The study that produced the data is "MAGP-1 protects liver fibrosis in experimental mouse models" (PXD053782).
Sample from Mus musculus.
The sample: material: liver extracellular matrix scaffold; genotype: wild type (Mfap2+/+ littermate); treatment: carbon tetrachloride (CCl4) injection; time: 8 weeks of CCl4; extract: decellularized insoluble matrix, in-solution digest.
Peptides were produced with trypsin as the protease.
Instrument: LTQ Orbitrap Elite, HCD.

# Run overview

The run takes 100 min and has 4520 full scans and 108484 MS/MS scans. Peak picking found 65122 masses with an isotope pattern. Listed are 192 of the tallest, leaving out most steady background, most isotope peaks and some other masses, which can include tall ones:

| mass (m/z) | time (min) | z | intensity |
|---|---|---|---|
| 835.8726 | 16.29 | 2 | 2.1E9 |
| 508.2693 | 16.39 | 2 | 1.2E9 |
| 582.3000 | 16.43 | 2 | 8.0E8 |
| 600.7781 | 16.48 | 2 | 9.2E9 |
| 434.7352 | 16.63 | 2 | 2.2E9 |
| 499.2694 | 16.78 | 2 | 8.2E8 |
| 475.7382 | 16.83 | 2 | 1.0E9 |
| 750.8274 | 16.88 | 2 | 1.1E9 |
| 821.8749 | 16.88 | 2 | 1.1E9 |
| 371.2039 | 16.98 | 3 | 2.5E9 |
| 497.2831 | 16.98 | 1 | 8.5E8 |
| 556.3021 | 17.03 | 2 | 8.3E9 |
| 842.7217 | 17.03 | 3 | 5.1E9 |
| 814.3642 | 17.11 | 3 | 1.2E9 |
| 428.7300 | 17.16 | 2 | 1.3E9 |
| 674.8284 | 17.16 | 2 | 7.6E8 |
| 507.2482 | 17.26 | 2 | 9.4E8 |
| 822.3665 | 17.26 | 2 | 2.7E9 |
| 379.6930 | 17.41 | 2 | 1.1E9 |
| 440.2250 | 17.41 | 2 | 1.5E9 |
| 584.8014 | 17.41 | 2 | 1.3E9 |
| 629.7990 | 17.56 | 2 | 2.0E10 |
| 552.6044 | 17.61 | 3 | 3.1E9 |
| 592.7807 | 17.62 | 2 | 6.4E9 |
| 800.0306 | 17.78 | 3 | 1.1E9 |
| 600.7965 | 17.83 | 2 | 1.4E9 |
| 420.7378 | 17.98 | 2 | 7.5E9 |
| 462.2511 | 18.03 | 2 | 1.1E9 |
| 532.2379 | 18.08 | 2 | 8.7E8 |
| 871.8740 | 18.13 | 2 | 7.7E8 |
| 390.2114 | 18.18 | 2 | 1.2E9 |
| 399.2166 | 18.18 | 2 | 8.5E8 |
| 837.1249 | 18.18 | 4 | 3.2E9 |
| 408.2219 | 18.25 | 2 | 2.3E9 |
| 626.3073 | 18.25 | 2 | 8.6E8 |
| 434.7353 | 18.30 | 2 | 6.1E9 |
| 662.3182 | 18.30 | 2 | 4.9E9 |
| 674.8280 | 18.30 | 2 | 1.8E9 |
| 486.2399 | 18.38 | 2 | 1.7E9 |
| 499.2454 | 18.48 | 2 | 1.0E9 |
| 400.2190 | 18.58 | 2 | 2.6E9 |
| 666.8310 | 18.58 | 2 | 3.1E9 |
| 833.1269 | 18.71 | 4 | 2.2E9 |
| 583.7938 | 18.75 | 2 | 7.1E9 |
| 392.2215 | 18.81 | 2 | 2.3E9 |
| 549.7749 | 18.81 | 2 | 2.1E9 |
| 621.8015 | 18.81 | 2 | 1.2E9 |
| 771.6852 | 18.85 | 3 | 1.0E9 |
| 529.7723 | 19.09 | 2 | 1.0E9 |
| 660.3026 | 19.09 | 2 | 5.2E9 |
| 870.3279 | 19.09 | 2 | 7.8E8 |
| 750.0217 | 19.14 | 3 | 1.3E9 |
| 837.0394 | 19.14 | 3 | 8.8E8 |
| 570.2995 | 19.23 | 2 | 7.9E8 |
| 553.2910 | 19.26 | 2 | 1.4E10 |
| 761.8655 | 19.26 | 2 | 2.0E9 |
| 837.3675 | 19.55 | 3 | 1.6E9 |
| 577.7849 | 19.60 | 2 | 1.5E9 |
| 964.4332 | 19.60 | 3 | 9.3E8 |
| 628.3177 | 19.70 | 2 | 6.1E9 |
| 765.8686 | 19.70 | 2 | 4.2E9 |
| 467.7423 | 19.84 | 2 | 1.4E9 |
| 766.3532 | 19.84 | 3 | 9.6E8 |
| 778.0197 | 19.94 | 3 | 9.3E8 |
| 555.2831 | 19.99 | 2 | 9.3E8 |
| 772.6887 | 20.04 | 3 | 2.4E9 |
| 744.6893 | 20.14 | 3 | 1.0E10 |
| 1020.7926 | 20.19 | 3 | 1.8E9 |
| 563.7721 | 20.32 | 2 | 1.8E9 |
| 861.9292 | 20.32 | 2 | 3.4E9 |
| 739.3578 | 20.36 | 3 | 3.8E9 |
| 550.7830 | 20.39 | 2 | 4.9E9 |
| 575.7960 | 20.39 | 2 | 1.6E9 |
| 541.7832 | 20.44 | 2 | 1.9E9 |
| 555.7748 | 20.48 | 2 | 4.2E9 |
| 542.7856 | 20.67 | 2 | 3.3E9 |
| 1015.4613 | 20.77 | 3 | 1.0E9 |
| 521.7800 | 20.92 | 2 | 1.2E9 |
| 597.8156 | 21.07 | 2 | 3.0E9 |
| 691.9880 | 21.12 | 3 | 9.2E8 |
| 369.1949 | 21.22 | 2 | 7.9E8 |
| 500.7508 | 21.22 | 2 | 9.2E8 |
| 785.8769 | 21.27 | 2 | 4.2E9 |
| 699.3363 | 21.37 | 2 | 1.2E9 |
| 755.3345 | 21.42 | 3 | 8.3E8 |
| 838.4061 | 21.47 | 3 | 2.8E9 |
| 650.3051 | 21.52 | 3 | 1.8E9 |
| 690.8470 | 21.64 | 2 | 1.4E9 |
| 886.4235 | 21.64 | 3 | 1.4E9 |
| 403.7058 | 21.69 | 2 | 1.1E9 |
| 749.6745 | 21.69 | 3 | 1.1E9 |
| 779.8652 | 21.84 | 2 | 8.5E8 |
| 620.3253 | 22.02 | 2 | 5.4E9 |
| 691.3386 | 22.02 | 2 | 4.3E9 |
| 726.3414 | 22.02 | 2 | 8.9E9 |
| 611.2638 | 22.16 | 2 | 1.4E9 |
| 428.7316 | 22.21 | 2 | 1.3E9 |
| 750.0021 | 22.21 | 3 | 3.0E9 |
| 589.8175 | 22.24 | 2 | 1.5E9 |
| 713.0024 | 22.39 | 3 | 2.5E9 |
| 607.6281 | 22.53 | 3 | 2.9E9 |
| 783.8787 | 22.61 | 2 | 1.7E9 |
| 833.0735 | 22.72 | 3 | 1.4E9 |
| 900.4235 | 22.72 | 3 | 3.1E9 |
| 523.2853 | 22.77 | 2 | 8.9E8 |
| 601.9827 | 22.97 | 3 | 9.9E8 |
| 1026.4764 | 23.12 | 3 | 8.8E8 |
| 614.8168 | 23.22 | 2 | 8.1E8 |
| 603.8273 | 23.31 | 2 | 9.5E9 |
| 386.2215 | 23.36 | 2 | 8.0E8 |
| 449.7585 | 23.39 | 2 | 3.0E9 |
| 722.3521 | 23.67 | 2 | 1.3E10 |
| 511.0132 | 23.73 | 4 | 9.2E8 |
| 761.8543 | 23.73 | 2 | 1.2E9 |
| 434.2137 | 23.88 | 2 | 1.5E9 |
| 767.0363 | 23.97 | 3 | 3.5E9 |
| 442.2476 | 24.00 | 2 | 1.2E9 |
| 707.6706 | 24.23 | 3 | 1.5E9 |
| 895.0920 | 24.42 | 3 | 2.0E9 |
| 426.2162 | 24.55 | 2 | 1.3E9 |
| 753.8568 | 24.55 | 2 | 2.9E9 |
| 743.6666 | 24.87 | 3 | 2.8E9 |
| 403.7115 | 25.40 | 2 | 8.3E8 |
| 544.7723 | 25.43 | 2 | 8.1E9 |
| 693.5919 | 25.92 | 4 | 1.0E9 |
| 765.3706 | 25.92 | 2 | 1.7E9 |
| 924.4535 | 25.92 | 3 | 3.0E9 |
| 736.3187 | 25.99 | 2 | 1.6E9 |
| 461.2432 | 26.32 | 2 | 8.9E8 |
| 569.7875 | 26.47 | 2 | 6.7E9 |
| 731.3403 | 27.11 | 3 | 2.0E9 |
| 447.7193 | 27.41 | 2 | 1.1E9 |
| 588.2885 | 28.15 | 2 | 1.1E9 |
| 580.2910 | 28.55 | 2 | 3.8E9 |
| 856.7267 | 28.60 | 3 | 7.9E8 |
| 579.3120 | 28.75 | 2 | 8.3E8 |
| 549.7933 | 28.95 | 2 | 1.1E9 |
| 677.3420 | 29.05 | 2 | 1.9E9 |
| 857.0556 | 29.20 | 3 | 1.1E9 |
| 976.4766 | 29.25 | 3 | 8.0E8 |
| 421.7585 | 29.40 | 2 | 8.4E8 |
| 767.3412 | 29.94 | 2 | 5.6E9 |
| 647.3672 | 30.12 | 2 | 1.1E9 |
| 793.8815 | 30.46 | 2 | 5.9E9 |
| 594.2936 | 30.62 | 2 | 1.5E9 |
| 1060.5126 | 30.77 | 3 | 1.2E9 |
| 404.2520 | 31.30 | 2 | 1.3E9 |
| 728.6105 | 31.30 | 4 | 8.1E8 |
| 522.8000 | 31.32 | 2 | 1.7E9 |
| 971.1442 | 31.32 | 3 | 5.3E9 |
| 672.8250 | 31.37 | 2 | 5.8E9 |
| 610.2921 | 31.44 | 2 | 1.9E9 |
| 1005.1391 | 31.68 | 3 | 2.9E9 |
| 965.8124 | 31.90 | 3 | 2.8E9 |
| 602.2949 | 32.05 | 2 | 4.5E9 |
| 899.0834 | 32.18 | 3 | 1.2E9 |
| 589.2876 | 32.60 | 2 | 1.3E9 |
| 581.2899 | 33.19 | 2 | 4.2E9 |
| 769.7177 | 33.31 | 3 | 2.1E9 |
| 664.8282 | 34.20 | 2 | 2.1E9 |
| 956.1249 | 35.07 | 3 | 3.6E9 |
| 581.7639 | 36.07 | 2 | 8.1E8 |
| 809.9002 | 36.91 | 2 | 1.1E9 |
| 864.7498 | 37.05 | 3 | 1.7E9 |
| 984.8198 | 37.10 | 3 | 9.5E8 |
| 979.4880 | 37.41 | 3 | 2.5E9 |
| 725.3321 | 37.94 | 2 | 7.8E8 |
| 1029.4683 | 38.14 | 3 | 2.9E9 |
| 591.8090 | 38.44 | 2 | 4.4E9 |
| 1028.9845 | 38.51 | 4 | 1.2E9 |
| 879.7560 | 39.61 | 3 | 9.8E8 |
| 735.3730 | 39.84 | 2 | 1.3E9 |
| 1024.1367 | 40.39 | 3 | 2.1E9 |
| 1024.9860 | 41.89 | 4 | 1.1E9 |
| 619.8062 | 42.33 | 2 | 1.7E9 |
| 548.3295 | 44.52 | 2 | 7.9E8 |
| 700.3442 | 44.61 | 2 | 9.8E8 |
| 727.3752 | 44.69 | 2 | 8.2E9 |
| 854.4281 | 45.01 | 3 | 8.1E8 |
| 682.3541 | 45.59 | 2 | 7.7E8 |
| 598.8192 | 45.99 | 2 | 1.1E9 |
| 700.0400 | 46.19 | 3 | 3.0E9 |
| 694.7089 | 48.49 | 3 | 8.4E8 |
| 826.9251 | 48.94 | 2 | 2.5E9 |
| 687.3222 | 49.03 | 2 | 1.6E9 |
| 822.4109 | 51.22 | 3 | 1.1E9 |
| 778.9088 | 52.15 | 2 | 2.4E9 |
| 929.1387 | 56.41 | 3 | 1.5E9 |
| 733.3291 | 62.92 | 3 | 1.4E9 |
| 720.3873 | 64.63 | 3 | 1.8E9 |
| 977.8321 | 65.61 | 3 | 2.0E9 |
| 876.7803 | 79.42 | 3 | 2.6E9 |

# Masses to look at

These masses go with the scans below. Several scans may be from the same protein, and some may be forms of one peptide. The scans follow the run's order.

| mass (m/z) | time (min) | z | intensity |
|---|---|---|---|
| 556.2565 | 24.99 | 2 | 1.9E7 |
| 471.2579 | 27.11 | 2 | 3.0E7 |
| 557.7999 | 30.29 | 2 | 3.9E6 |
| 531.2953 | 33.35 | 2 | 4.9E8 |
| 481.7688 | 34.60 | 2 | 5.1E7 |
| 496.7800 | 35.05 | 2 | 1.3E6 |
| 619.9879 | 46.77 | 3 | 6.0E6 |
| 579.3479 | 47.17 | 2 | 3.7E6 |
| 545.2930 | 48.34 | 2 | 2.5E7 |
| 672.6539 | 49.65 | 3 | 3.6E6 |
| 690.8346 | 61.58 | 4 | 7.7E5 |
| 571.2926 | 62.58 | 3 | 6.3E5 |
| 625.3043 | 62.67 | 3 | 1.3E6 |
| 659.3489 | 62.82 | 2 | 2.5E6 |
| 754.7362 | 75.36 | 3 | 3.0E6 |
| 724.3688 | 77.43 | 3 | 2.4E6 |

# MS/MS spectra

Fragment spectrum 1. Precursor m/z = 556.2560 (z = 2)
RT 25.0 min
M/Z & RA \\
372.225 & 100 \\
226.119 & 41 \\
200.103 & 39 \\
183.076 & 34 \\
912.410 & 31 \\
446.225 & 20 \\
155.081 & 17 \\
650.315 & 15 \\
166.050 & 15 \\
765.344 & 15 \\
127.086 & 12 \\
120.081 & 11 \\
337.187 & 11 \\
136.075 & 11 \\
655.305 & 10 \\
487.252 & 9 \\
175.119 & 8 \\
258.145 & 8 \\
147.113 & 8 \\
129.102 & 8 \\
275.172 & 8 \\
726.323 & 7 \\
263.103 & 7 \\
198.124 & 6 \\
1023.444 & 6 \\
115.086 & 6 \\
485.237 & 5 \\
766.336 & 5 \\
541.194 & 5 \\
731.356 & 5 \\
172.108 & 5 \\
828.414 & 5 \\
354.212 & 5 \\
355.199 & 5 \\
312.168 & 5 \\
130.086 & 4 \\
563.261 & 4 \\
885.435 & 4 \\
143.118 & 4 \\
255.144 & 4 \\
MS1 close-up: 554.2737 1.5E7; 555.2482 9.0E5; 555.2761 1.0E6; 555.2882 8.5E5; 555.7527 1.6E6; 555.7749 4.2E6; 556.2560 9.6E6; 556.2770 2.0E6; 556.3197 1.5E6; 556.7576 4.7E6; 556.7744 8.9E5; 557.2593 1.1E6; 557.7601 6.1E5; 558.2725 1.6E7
Likeliest peptide: AQFDYDPQK [confident, 99%]
Source protein: 55 kDa erythrocyte membrane protein (Mpp1, P70290)
Ions assigned: 120.081 is imm F; 129.102 is y1-18; 130.086 is y1-17; 136.075 is imm Y; 147.113 is y1; 172.108 is a2; 183.076 is b2-17; 198.124 is internal PQ-28; 200.103 is b2; 226.119 is internal PQ; 258.145 is y2-17; 263.103 is internal FD; 275.172 is y2; 354.212 is y3-18; 355.199 is y3-17; 372.225 is y3; 487.252 is y4; 541.194 is internal FDYD; 650.315 is y5; 765.344 is y6; 912.410 is y7; 1023.444 is y8-17

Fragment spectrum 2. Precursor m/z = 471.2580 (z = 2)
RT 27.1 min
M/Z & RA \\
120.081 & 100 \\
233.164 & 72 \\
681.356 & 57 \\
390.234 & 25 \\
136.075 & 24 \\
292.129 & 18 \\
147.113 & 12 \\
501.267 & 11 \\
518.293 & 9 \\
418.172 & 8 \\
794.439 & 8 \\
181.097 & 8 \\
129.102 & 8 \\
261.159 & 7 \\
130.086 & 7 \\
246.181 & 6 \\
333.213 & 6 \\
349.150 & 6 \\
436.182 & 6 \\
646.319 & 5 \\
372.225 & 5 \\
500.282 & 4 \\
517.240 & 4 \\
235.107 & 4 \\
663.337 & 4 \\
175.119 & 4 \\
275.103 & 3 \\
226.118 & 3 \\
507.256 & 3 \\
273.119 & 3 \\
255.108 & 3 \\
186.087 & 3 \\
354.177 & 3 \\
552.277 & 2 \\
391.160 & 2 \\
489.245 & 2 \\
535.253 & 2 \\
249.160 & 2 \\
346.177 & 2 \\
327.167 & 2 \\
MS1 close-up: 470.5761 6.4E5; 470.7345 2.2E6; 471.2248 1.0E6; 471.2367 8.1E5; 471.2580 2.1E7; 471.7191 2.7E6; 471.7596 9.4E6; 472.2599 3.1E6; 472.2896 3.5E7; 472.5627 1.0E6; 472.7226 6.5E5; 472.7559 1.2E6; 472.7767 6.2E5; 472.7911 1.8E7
Likeliest peptide: LFYEKNK [fairly confident, 90%]
Source protein: Serine/threonine-protein kinase ULK1 (Ulk1, O70405)
Ions assigned: 120.081 is imm F; 129.102 is y1-18; 130.086 is y1-17; 136.075 is imm Y; 147.113 is y1; 233.164 is a2; 261.159 is b2; 372.225 is y3-17; 500.282 is y4-18; 501.267 is y4-17; 518.293 is y4; 535.253 is b4-18; 663.337 is b5-18; 681.356 is b5

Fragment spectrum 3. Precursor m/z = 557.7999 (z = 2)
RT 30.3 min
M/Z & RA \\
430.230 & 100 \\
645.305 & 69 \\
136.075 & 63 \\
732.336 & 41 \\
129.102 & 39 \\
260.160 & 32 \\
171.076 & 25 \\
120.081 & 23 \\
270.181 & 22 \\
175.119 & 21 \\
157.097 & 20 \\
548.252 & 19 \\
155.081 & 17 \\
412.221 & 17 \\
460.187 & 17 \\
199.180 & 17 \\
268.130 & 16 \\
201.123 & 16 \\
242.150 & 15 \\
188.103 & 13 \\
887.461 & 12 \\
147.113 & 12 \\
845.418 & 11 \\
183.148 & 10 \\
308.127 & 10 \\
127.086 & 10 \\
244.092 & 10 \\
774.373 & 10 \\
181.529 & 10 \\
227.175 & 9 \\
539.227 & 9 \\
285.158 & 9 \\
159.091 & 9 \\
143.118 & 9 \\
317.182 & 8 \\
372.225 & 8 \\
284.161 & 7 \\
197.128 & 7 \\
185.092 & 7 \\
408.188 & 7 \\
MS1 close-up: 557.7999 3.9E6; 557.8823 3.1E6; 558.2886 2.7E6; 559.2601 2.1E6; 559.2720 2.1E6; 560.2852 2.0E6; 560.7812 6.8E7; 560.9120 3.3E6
Likeliest peptide: GVIISPPSC(cam)GK [confident, 99%]
Source protein: Sushi, von Willebrand factor type A, EGF and pentraxin domain-containing protein 1 (Svep1, A2AVA0)
Ions assigned: 129.102 is a2; 147.113 is y1; 157.097 is b2; 270.181 is b3; 548.252 is y5; 645.305 is y6; 732.336 is y7; 845.418 is y8

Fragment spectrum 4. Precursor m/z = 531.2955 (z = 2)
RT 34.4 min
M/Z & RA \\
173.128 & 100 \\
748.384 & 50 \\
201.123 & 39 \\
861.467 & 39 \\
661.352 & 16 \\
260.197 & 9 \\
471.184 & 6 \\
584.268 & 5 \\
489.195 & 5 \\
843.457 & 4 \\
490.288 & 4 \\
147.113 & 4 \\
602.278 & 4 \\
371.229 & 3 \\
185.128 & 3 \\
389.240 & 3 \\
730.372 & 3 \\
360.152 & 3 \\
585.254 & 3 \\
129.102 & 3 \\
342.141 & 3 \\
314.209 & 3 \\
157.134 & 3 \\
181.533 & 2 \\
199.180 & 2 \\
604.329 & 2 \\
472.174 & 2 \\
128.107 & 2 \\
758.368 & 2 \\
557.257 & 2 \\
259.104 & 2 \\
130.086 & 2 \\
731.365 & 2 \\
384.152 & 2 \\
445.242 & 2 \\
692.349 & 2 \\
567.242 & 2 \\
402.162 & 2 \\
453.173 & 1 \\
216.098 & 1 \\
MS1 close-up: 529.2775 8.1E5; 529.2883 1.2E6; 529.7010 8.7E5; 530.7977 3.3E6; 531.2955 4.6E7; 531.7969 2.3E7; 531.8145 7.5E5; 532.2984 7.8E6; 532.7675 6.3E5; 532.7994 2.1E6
Likeliest peptide: LSLSGSAEGLK [leaning, 75%]; alternatively another sequence or form [doubtful, 25%]
Ions assigned: 129.102 is y1-18; 130.086 is y1-17; 147.113 is y1; 173.128 is a2; 201.123 is b2; 216.098 is internal GSA; 260.197 is y2; 314.209 is b3; 604.329 is y6; 661.352 is y7; 730.372 is y8-18; 748.384 is y8; 843.457 is y9-18; 861.467 is y9

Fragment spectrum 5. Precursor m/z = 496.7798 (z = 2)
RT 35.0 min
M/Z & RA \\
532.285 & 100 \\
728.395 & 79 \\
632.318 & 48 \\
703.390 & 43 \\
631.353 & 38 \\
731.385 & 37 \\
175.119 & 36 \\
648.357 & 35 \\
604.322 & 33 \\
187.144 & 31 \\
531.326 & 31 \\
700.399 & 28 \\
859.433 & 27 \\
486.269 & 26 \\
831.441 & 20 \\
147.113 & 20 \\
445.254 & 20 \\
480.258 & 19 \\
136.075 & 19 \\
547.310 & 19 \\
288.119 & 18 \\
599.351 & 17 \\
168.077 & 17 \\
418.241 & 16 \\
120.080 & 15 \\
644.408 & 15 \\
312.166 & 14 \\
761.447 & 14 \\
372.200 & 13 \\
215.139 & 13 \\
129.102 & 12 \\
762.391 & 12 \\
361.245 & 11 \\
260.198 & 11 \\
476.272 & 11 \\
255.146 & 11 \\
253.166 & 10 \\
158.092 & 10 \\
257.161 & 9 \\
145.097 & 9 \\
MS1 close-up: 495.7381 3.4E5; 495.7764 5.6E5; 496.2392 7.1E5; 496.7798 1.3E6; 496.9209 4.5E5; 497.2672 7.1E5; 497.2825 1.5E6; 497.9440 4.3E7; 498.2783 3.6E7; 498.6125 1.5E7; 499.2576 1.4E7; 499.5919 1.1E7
Likeliest peptide: QGYILSGVR [confident, 99%]
Source protein: Sushi, von Willebrand factor type A, EGF and pentraxin domain-containing protein 1 (Svep1, A2AVA0)
Ions assigned: 136.075 is imm Y; 158.092 is a2; 168.077 is b2-18; 175.119 is y1; 257.161 is y2-17; 418.241 is y4; 531.326 is y5; 644.408 is y6
Looks chimeric with: LRSELEMVSGNVR, charge 3, m/z 497.26; its peaks: 445.254 is y4; 486.269 is b4; 532.285 is y5; 599.351 is b5; 631.353 is y6; 728.395 is b6; 762.391 is y7; 859.433 is b7

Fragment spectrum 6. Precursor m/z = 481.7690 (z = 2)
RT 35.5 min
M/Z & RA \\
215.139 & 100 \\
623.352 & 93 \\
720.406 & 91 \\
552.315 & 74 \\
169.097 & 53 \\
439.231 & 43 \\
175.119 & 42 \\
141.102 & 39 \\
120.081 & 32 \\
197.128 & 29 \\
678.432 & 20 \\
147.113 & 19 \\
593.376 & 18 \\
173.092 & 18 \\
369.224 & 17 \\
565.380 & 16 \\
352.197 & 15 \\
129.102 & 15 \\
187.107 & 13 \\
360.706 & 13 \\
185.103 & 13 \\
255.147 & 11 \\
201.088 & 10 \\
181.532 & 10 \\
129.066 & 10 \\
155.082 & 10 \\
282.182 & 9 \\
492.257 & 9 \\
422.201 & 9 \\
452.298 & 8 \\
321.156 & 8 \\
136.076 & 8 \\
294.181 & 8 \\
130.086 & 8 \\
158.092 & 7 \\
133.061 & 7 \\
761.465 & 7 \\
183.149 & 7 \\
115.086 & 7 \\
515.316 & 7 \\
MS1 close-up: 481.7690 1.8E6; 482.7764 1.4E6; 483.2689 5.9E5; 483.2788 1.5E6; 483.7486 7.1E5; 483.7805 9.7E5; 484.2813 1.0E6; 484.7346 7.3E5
Likeliest peptide: EIPAITYR [confident, 99%]
Source protein: Sushi, von Willebrand factor type A, EGF and pentraxin domain-containing protein 1 (Svep1, A2AVA0)
Ions assigned: 136.076 is imm Y; 141.102 is internal PA-28; 158.092 is y1-17; 169.097 is internal PA; 175.119 is y1; 215.139 is a2; 282.182 is internal IPA; 321.156 is y2-17; 360.706 is y6^2; 422.201 is y3-17; 439.231 is y3; 552.315 is y4; 623.352 is y5; 720.406 is y6

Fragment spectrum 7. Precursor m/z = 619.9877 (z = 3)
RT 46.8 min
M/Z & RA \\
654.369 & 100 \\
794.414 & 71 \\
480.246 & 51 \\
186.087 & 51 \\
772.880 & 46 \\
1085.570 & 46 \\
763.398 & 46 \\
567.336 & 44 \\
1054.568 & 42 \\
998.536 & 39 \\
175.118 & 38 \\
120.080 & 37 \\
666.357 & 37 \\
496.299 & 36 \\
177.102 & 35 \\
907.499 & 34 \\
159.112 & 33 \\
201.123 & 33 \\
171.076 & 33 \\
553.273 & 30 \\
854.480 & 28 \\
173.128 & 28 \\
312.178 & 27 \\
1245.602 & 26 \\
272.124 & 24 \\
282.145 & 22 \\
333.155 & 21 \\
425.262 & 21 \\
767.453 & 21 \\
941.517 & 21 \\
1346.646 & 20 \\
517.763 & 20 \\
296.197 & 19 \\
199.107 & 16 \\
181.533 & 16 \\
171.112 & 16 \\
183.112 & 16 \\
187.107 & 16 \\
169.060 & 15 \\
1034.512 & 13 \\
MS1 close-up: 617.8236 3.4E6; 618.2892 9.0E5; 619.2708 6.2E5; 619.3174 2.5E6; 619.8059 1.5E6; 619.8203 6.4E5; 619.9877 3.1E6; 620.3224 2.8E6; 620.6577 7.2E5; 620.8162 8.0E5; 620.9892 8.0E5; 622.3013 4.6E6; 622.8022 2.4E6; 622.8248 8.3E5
Likeliest peptide: LSLPTTC(cam)SGSSLSAAIHR [confident, 99%]
Source protein: Growth factor receptor-bound protein 7 (Grb7, Q03160)
Ions assigned: 171.112 is internal PT-28; 173.128 is a2; 175.118 is y1; 183.112 is b2-18; 199.107 is internal PT; 201.123 is b2; 296.197 is b3-18; 312.178 is y2; 425.262 is y3; 496.299 is y4; 567.336 is y5; 654.369 is y6; 767.453 is y7; 772.880 is y15^2; 854.480 is y8; 941.517 is y9; 998.536 is y10; 1085.570 is y11; 1245.602 is y12; 1346.646 is y13

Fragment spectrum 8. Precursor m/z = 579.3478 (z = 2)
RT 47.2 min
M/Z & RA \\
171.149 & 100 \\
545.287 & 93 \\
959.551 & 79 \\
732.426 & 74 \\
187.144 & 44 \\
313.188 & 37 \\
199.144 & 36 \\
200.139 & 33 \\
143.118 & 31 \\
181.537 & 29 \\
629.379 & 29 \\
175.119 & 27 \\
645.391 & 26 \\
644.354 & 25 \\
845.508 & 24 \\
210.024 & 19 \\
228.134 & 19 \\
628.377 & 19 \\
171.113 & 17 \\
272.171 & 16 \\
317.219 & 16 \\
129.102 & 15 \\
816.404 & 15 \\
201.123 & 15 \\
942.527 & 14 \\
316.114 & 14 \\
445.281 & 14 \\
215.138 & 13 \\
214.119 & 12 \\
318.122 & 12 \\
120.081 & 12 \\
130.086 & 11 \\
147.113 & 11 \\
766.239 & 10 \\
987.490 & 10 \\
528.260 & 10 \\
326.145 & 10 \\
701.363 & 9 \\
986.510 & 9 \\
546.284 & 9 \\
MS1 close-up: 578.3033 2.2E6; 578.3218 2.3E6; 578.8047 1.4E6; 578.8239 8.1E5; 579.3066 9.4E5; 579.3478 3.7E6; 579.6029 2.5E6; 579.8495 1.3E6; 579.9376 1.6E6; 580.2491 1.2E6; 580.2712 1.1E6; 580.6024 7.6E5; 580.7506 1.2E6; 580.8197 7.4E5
Likeliest peptide: VVNISSLQGLK [confident, 99%]
Source protein: Carbonyl reductase [NADPH] 3 (Cbr3, Q8K354)
Ions assigned: 129.102 is y1-18; 130.086 is y1-17; 143.118 is internal GL-28; 147.113 is y1; 171.113 is internal GL; 171.149 is a2; 199.144 is b2; 200.139 is internal NI-28; 201.123 is internal IS; 214.119 is internal VN; 228.134 is internal NI; 313.188 is b3; 317.219 is y3; 445.281 is y4; 628.377 is y6-17; 645.391 is y6; 732.426 is y7; 845.508 is y8; 942.527 is y9-17; 959.551 is y9

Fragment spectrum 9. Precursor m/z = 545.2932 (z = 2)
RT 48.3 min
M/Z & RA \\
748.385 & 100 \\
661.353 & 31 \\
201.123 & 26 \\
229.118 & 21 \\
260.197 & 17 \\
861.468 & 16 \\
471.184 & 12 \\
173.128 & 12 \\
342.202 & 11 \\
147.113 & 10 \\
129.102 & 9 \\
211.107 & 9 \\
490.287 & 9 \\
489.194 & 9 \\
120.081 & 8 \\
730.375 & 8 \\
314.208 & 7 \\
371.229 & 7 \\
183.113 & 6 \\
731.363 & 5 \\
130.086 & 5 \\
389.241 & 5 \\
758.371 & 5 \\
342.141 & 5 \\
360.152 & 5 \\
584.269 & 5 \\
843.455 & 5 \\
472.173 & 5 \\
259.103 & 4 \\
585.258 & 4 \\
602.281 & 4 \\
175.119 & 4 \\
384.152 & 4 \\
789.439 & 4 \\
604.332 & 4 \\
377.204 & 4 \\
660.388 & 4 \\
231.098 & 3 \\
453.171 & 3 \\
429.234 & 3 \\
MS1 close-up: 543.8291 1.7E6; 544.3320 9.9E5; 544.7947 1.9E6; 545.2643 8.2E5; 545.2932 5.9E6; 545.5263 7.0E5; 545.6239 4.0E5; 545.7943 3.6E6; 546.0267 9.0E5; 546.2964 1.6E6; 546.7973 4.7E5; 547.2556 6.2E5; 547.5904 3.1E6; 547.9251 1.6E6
Likeliest peptide: (fo)-LSLSGSAEGLK [leaning, 75%]; alternatively another sequence or form [doubtful, 25%]
Ions assigned: 129.102 is y1-18; 130.086 is y1-17; 147.113 is y1; 201.123 is a2; 211.107 is b2-18; 229.118 is b2; 260.197 is y2; 314.208 is a3; 342.202 is b3; 429.234 is b4; 604.332 is y6; 661.353 is y7; 730.375 is y8-18; 731.363 is y8-17; 748.385 is y8; 843.455 is y9-18; 861.468 is y9

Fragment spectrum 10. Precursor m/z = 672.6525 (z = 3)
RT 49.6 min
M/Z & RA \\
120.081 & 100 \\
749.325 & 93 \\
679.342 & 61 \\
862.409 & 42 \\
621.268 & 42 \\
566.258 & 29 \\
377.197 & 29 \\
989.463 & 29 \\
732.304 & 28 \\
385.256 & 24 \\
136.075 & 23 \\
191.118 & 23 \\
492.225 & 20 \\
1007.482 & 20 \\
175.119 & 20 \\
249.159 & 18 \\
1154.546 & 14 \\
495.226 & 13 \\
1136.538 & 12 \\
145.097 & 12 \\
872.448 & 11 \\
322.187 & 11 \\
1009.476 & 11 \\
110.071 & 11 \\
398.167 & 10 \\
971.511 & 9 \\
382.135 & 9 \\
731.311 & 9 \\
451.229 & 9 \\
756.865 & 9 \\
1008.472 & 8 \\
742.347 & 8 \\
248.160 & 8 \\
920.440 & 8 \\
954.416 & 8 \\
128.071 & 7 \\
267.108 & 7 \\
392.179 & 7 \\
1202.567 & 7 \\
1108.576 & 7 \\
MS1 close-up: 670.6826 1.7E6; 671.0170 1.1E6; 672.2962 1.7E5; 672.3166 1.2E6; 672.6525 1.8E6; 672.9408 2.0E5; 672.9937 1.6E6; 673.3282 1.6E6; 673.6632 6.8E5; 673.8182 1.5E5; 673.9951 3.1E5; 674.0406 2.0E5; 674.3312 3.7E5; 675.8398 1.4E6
Likeliest peptide: ALHEDLPSGSFIQEDMAR [confident, 99%]
Source protein: Sushi, von Willebrand factor type A, EGF and pentraxin domain-containing protein 1 (Svep1, A2AVA0)
Ions assigned: 110.071 is imm H; 120.081 is imm F; 175.119 is y1; 267.108 is internal HE; 322.187 is b3; 377.197 is y3; 382.135 is internal HED; 451.229 is b4; 492.225 is y4; 566.258 is b5; 621.268 is y5; 679.342 is b6; 731.311 is y6-18; 732.304 is y6-17; 749.325 is y6; 862.409 is y7; 920.440 is b9; 989.463 is b10-18; 1007.482 is b10; 1008.472 is parent^2; 1009.476 is y8; 1136.538 is b11-18; 1154.546 is b11

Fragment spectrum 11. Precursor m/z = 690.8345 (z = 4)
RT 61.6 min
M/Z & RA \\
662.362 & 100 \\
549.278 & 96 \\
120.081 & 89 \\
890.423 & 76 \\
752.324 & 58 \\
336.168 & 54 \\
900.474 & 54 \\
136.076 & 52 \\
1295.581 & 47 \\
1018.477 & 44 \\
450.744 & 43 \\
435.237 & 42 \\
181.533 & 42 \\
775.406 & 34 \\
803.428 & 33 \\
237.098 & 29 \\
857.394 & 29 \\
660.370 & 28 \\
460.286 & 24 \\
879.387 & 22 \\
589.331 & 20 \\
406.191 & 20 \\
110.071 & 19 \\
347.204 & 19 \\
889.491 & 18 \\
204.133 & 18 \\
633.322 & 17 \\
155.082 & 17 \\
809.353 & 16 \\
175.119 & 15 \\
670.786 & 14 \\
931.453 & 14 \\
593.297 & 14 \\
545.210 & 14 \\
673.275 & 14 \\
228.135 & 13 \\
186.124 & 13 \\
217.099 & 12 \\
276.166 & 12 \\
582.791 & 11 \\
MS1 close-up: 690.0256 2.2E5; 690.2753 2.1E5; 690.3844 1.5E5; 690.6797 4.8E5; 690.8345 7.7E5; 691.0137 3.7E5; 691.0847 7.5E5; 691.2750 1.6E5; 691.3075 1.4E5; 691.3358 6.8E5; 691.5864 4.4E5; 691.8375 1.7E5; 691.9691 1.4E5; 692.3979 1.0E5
Likeliest peptide: YEDHTGKPGPEEYPLFPGINLSDGK [fairly confident, 90%]
Source protein: Collagen alpha-1(V) chain (Col5a1, O88207)
Ions assigned: 110.071 is imm H; 120.081 is imm F; 136.076 is imm Y; 186.124 is y2-18; 204.133 is y2; 406.191 is y4; 450.744 is y9^2; 545.210 is b4; 633.322 is y6; 670.786 is b12^2; 752.324 is b13^2; 775.406 is y14^2; 803.428 is y8; 857.394 is b15^2; 900.474 is y9

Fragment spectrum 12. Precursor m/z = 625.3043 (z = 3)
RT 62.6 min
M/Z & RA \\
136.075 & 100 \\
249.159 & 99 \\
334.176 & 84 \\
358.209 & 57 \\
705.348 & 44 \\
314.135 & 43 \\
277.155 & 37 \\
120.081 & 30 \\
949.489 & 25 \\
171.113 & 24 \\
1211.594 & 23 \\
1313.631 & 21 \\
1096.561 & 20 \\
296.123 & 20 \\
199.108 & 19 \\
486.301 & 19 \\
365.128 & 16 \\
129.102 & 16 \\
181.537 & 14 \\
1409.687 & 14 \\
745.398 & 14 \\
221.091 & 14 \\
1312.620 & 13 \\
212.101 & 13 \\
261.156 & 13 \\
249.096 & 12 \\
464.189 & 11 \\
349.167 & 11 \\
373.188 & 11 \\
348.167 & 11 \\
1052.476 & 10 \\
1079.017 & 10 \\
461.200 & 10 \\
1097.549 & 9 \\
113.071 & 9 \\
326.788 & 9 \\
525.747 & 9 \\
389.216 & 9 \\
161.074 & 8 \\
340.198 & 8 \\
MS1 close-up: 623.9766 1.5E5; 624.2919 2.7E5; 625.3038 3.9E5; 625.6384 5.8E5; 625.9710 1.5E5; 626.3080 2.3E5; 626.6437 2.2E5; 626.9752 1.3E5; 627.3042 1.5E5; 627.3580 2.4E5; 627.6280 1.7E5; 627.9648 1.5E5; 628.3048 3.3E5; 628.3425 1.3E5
Likeliest peptide: LYGMPTDFGFC(cam)VKPNK [confident, 99%]
Source protein: Growth factor receptor-bound protein 7 (Grb7, Q03160)
Ions assigned: 120.081 is imm F; 129.102 is y1-18; 136.075 is imm Y; 171.113 is internal PT-28; 199.108 is internal PT; 212.101 is internal PN; 221.091 is internal YG; 249.159 is a2; 261.156 is y2; 277.155 is b2; 296.123 is internal PTD-18; 314.135 is internal PTD; 334.176 is b3; 340.198 is y3-18; 358.209 is y3; 365.128 is internal GFC(cam); 461.200 is internal PTDF; 486.301 is y4; 705.348 is y12^2; 745.398 is y6; 949.489 is y8; 1096.561 is y9; 1211.594 is y10; 1312.620 is y11; 1313.631 is y11+i; 1409.687 is y12

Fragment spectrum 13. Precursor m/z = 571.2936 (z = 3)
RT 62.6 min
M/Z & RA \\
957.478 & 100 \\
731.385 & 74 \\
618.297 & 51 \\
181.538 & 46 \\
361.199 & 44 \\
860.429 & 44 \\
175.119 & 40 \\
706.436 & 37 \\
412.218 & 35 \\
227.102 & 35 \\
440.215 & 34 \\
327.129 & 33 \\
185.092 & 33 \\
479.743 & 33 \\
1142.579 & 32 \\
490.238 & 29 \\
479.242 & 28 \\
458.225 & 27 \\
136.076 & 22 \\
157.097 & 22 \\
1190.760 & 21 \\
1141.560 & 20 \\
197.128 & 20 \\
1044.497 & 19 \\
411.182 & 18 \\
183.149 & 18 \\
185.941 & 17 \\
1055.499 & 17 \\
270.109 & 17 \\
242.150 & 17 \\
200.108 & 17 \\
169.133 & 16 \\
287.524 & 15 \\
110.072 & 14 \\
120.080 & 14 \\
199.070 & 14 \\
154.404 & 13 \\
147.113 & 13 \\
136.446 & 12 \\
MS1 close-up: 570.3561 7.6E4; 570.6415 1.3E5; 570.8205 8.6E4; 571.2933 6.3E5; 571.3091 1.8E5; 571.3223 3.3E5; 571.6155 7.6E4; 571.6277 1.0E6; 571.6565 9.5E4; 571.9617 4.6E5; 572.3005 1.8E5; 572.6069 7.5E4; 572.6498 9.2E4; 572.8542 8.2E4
Likeliest peptide: ESAGLIPSPELQEWR [confident, 99%]
Source protein: 55 kDa erythrocyte membrane protein (Mpp1, P70290)
Ions assigned: 157.097 is internal PS-28; 175.119 is y1; 185.092 is internal PS; 199.070 is b2-18; 227.102 is internal PE; 242.150 is internal LQ; 270.109 is b3-18; 327.129 is b4-18; 361.199 is y2; 440.215 is b5-18; 458.225 is b5; 479.242 is y7^2; 479.743 is y7^2+i; 490.238 is y3; 618.297 is y4; 731.385 is y5; 860.429 is y6; 957.478 is y7; 1044.497 is y8; 1141.560 is y9

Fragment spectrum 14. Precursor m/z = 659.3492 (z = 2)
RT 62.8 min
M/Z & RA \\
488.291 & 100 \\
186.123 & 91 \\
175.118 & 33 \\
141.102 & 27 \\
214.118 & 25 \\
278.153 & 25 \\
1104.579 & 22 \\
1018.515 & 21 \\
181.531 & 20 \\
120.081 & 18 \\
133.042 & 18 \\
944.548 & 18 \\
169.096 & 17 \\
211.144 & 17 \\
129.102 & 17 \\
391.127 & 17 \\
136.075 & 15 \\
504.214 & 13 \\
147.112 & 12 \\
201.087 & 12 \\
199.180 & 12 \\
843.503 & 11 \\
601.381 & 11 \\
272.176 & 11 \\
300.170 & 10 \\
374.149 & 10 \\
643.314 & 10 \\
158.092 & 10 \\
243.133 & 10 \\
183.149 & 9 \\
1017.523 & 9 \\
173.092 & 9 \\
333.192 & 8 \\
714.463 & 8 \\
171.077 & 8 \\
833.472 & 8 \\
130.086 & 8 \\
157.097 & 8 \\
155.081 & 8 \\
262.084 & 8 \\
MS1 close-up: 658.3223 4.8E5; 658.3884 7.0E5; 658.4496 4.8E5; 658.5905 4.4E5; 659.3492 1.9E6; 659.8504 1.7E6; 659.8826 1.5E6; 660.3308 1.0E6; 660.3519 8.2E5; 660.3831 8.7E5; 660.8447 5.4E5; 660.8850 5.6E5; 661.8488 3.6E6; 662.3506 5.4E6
Likeliest peptide: NVC(cam)TELLPIMK [confident, 99%]
Source protein: Carbonyl reductase [NADPH] 3 (Cbr3, Q8K354)
Ions assigned: 129.102 is y1-18; 130.086 is y1-17; 133.042 is imm C(cam); 147.112 is y1; 183.149 is internal LP-28; 186.123 is a2; 211.144 is internal LP; 214.118 is b2; 243.133 is internal EL; 262.084 is internal C(cam)T; 278.153 is y2; 374.149 is b3; 391.127 is internal C(cam)TE; 488.291 is y4; 504.214 is internal C(cam)TEL; 601.381 is y5; 714.463 is y6; 843.503 is y7; 944.548 is y8; 1104.579 is y9

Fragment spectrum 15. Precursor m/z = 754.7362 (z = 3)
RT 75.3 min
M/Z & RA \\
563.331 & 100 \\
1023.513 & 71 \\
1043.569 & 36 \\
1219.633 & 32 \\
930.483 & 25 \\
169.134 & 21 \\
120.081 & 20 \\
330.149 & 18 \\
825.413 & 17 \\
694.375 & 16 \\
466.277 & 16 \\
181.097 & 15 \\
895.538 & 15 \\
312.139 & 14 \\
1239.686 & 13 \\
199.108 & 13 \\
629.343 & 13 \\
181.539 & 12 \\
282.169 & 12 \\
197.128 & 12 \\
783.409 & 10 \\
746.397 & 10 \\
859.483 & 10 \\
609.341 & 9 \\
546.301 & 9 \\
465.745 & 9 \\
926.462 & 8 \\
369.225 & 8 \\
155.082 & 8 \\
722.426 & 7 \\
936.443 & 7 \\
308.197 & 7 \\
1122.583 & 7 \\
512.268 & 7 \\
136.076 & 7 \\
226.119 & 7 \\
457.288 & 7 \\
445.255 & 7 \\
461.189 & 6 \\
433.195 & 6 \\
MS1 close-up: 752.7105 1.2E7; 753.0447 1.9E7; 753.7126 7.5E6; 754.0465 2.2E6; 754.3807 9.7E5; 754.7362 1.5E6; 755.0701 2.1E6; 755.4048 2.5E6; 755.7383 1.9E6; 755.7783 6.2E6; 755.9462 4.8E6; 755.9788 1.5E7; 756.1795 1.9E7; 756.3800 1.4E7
Likeliest peptide: SPHPPLPGFIPVPTMMPPPPR [confident, 99%]
Source protein: Fibronectin type-III domain-containing protein 3A (Fndc3a, Q8BX90)
Ions assigned: 120.081 is imm F; 155.082 is internal PG; 169.134 is internal PV-28; 181.097 is internal PT-18; 197.128 is internal PV; 199.108 is internal PT; 282.169 is y5^2; 308.197 is internal PPL; 312.139 is internal PTM-18; 330.149 is internal PTM; 369.225 is y3; 445.255 is internal HPPL; 461.189 is internal PTMM; 465.745 is b9^2; 466.277 is y4; 546.301 is y5-17; 563.331 is y5; 609.341 is internal PPLPGF; 629.343 is b6; 694.375 is y6; 783.409 is b8; 825.413 is y7; 926.462 is y8; 930.483 is b9; 1023.513 is y9; 1043.569 is b10; 1122.583 is y10; 1219.633 is y11; 1239.686 is b12

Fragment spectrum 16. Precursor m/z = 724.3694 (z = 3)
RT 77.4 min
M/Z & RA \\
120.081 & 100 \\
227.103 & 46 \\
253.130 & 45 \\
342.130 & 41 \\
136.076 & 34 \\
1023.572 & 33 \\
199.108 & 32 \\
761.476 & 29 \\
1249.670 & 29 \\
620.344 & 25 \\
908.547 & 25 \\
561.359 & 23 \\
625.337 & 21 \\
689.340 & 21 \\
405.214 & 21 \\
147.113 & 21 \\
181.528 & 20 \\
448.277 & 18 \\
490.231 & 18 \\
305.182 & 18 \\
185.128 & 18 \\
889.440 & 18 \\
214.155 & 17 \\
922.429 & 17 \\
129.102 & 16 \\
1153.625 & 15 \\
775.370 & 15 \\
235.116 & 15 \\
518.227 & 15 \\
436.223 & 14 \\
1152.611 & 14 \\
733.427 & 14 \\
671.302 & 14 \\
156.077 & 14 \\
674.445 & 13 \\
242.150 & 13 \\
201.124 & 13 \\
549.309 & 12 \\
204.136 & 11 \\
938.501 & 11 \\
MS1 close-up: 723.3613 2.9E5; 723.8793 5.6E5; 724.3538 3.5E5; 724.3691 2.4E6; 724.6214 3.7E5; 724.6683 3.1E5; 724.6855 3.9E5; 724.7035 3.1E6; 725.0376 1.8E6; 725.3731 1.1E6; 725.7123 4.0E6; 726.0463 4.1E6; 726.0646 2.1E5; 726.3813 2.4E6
Likeliest peptide: QLYPESGFPEDFSILTTVK [confident, 99%]
Source protein: Collagen alpha-1(V) chain (Col5a1, O88207)
Ions assigned: 120.081 is imm F; 129.102 is y1-18; 136.076 is imm Y; 147.113 is y1; 199.108 is internal PE-28; 201.124 is internal SI; 214.155 is a2; 227.103 is internal PE; 242.150 is b2; 342.130 is internal PED; 405.214 is b3; 448.277 is y4; 518.227 is internal PESGF; 561.359 is y5; 625.337 is y11^2; 674.445 is y6; 761.476 is y7; 908.547 is y8; 922.429 is b8; 1023.572 is y9; 1152.611 is y10; 1153.625 is y10+i; 1249.670 is y11

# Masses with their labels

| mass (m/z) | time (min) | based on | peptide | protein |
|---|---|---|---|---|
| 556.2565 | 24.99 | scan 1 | AQFDYDPQK | Mpp1 |
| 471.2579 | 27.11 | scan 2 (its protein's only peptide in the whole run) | LFYEKNK | Ulk1 (rests on one peptide) |
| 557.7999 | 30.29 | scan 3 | GVIISPPSC(cam)GK | Svep1 |
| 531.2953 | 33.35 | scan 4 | LSLSGSAEGLK (uncertain) | - |
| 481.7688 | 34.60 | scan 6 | EIPAITYR | Svep1 |
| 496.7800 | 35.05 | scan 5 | QGYILSGVR | Svep1 |
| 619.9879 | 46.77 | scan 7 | LSLPTTC(cam)SGSSLSAAIHR | Grb7 |
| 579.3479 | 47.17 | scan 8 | VVNISSLQGLK | Cbr3 |
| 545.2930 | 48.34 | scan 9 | (fo)-LSLSGSAEGLK (uncertain) | - |
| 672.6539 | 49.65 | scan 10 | ALHEDLPSGSFIQEDMAR | Svep1 |
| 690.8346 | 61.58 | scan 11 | YEDHTGKPGPEEYPLFPGINLSDGK | Col5a1 |
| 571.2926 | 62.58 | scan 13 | ESAGLIPSPELQEWR | Mpp1 |
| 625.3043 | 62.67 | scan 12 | LYGMPTDFGFC(cam)VKPNK | Grb7 |
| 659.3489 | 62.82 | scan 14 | NVC(cam)TELLPIMK | Cbr3 |
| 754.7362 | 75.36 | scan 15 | SPHPPLPGFIPVPTMMPPPPR | Fndc3a |
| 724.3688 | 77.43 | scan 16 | QLYPESGFPEDFSILTTVK | Col5a1 |

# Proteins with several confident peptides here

- Scans 1 and 13: 2 peptides of 55 kDa erythrocyte membrane protein (Mpp1, P70290). These scans cover residues 165-173 and 213-227 of its 466 residues.
- Scans 3, 5, 6 and 10: 4 peptides of Sushi, von Willebrand factor type A, EGF and pentraxin domain-containing protein 1 (Svep1, A2AVA0). These scans cover residues 157-164, 260-277, 507-517 and 532-540 of its 3567 residues.
- Scans 7 and 12: 2 peptides of Growth factor receptor-bound protein 7 (Grb7, Q03160). These scans cover residues 295-310 and 413-430 of its 535 residues.
- Scans 8 and 14: 2 peptides of Carbonyl reductase [NADPH] 3 (Cbr3, Q8K354). These scans cover residues 120-130 and 135-145 of its 277 residues.
- Scans 11 and 16: 2 peptides of Collagen alpha-1(V) chain (Col5a1, O88207). These scans cover residues 89-107 and 140-164 of its 1838 residues.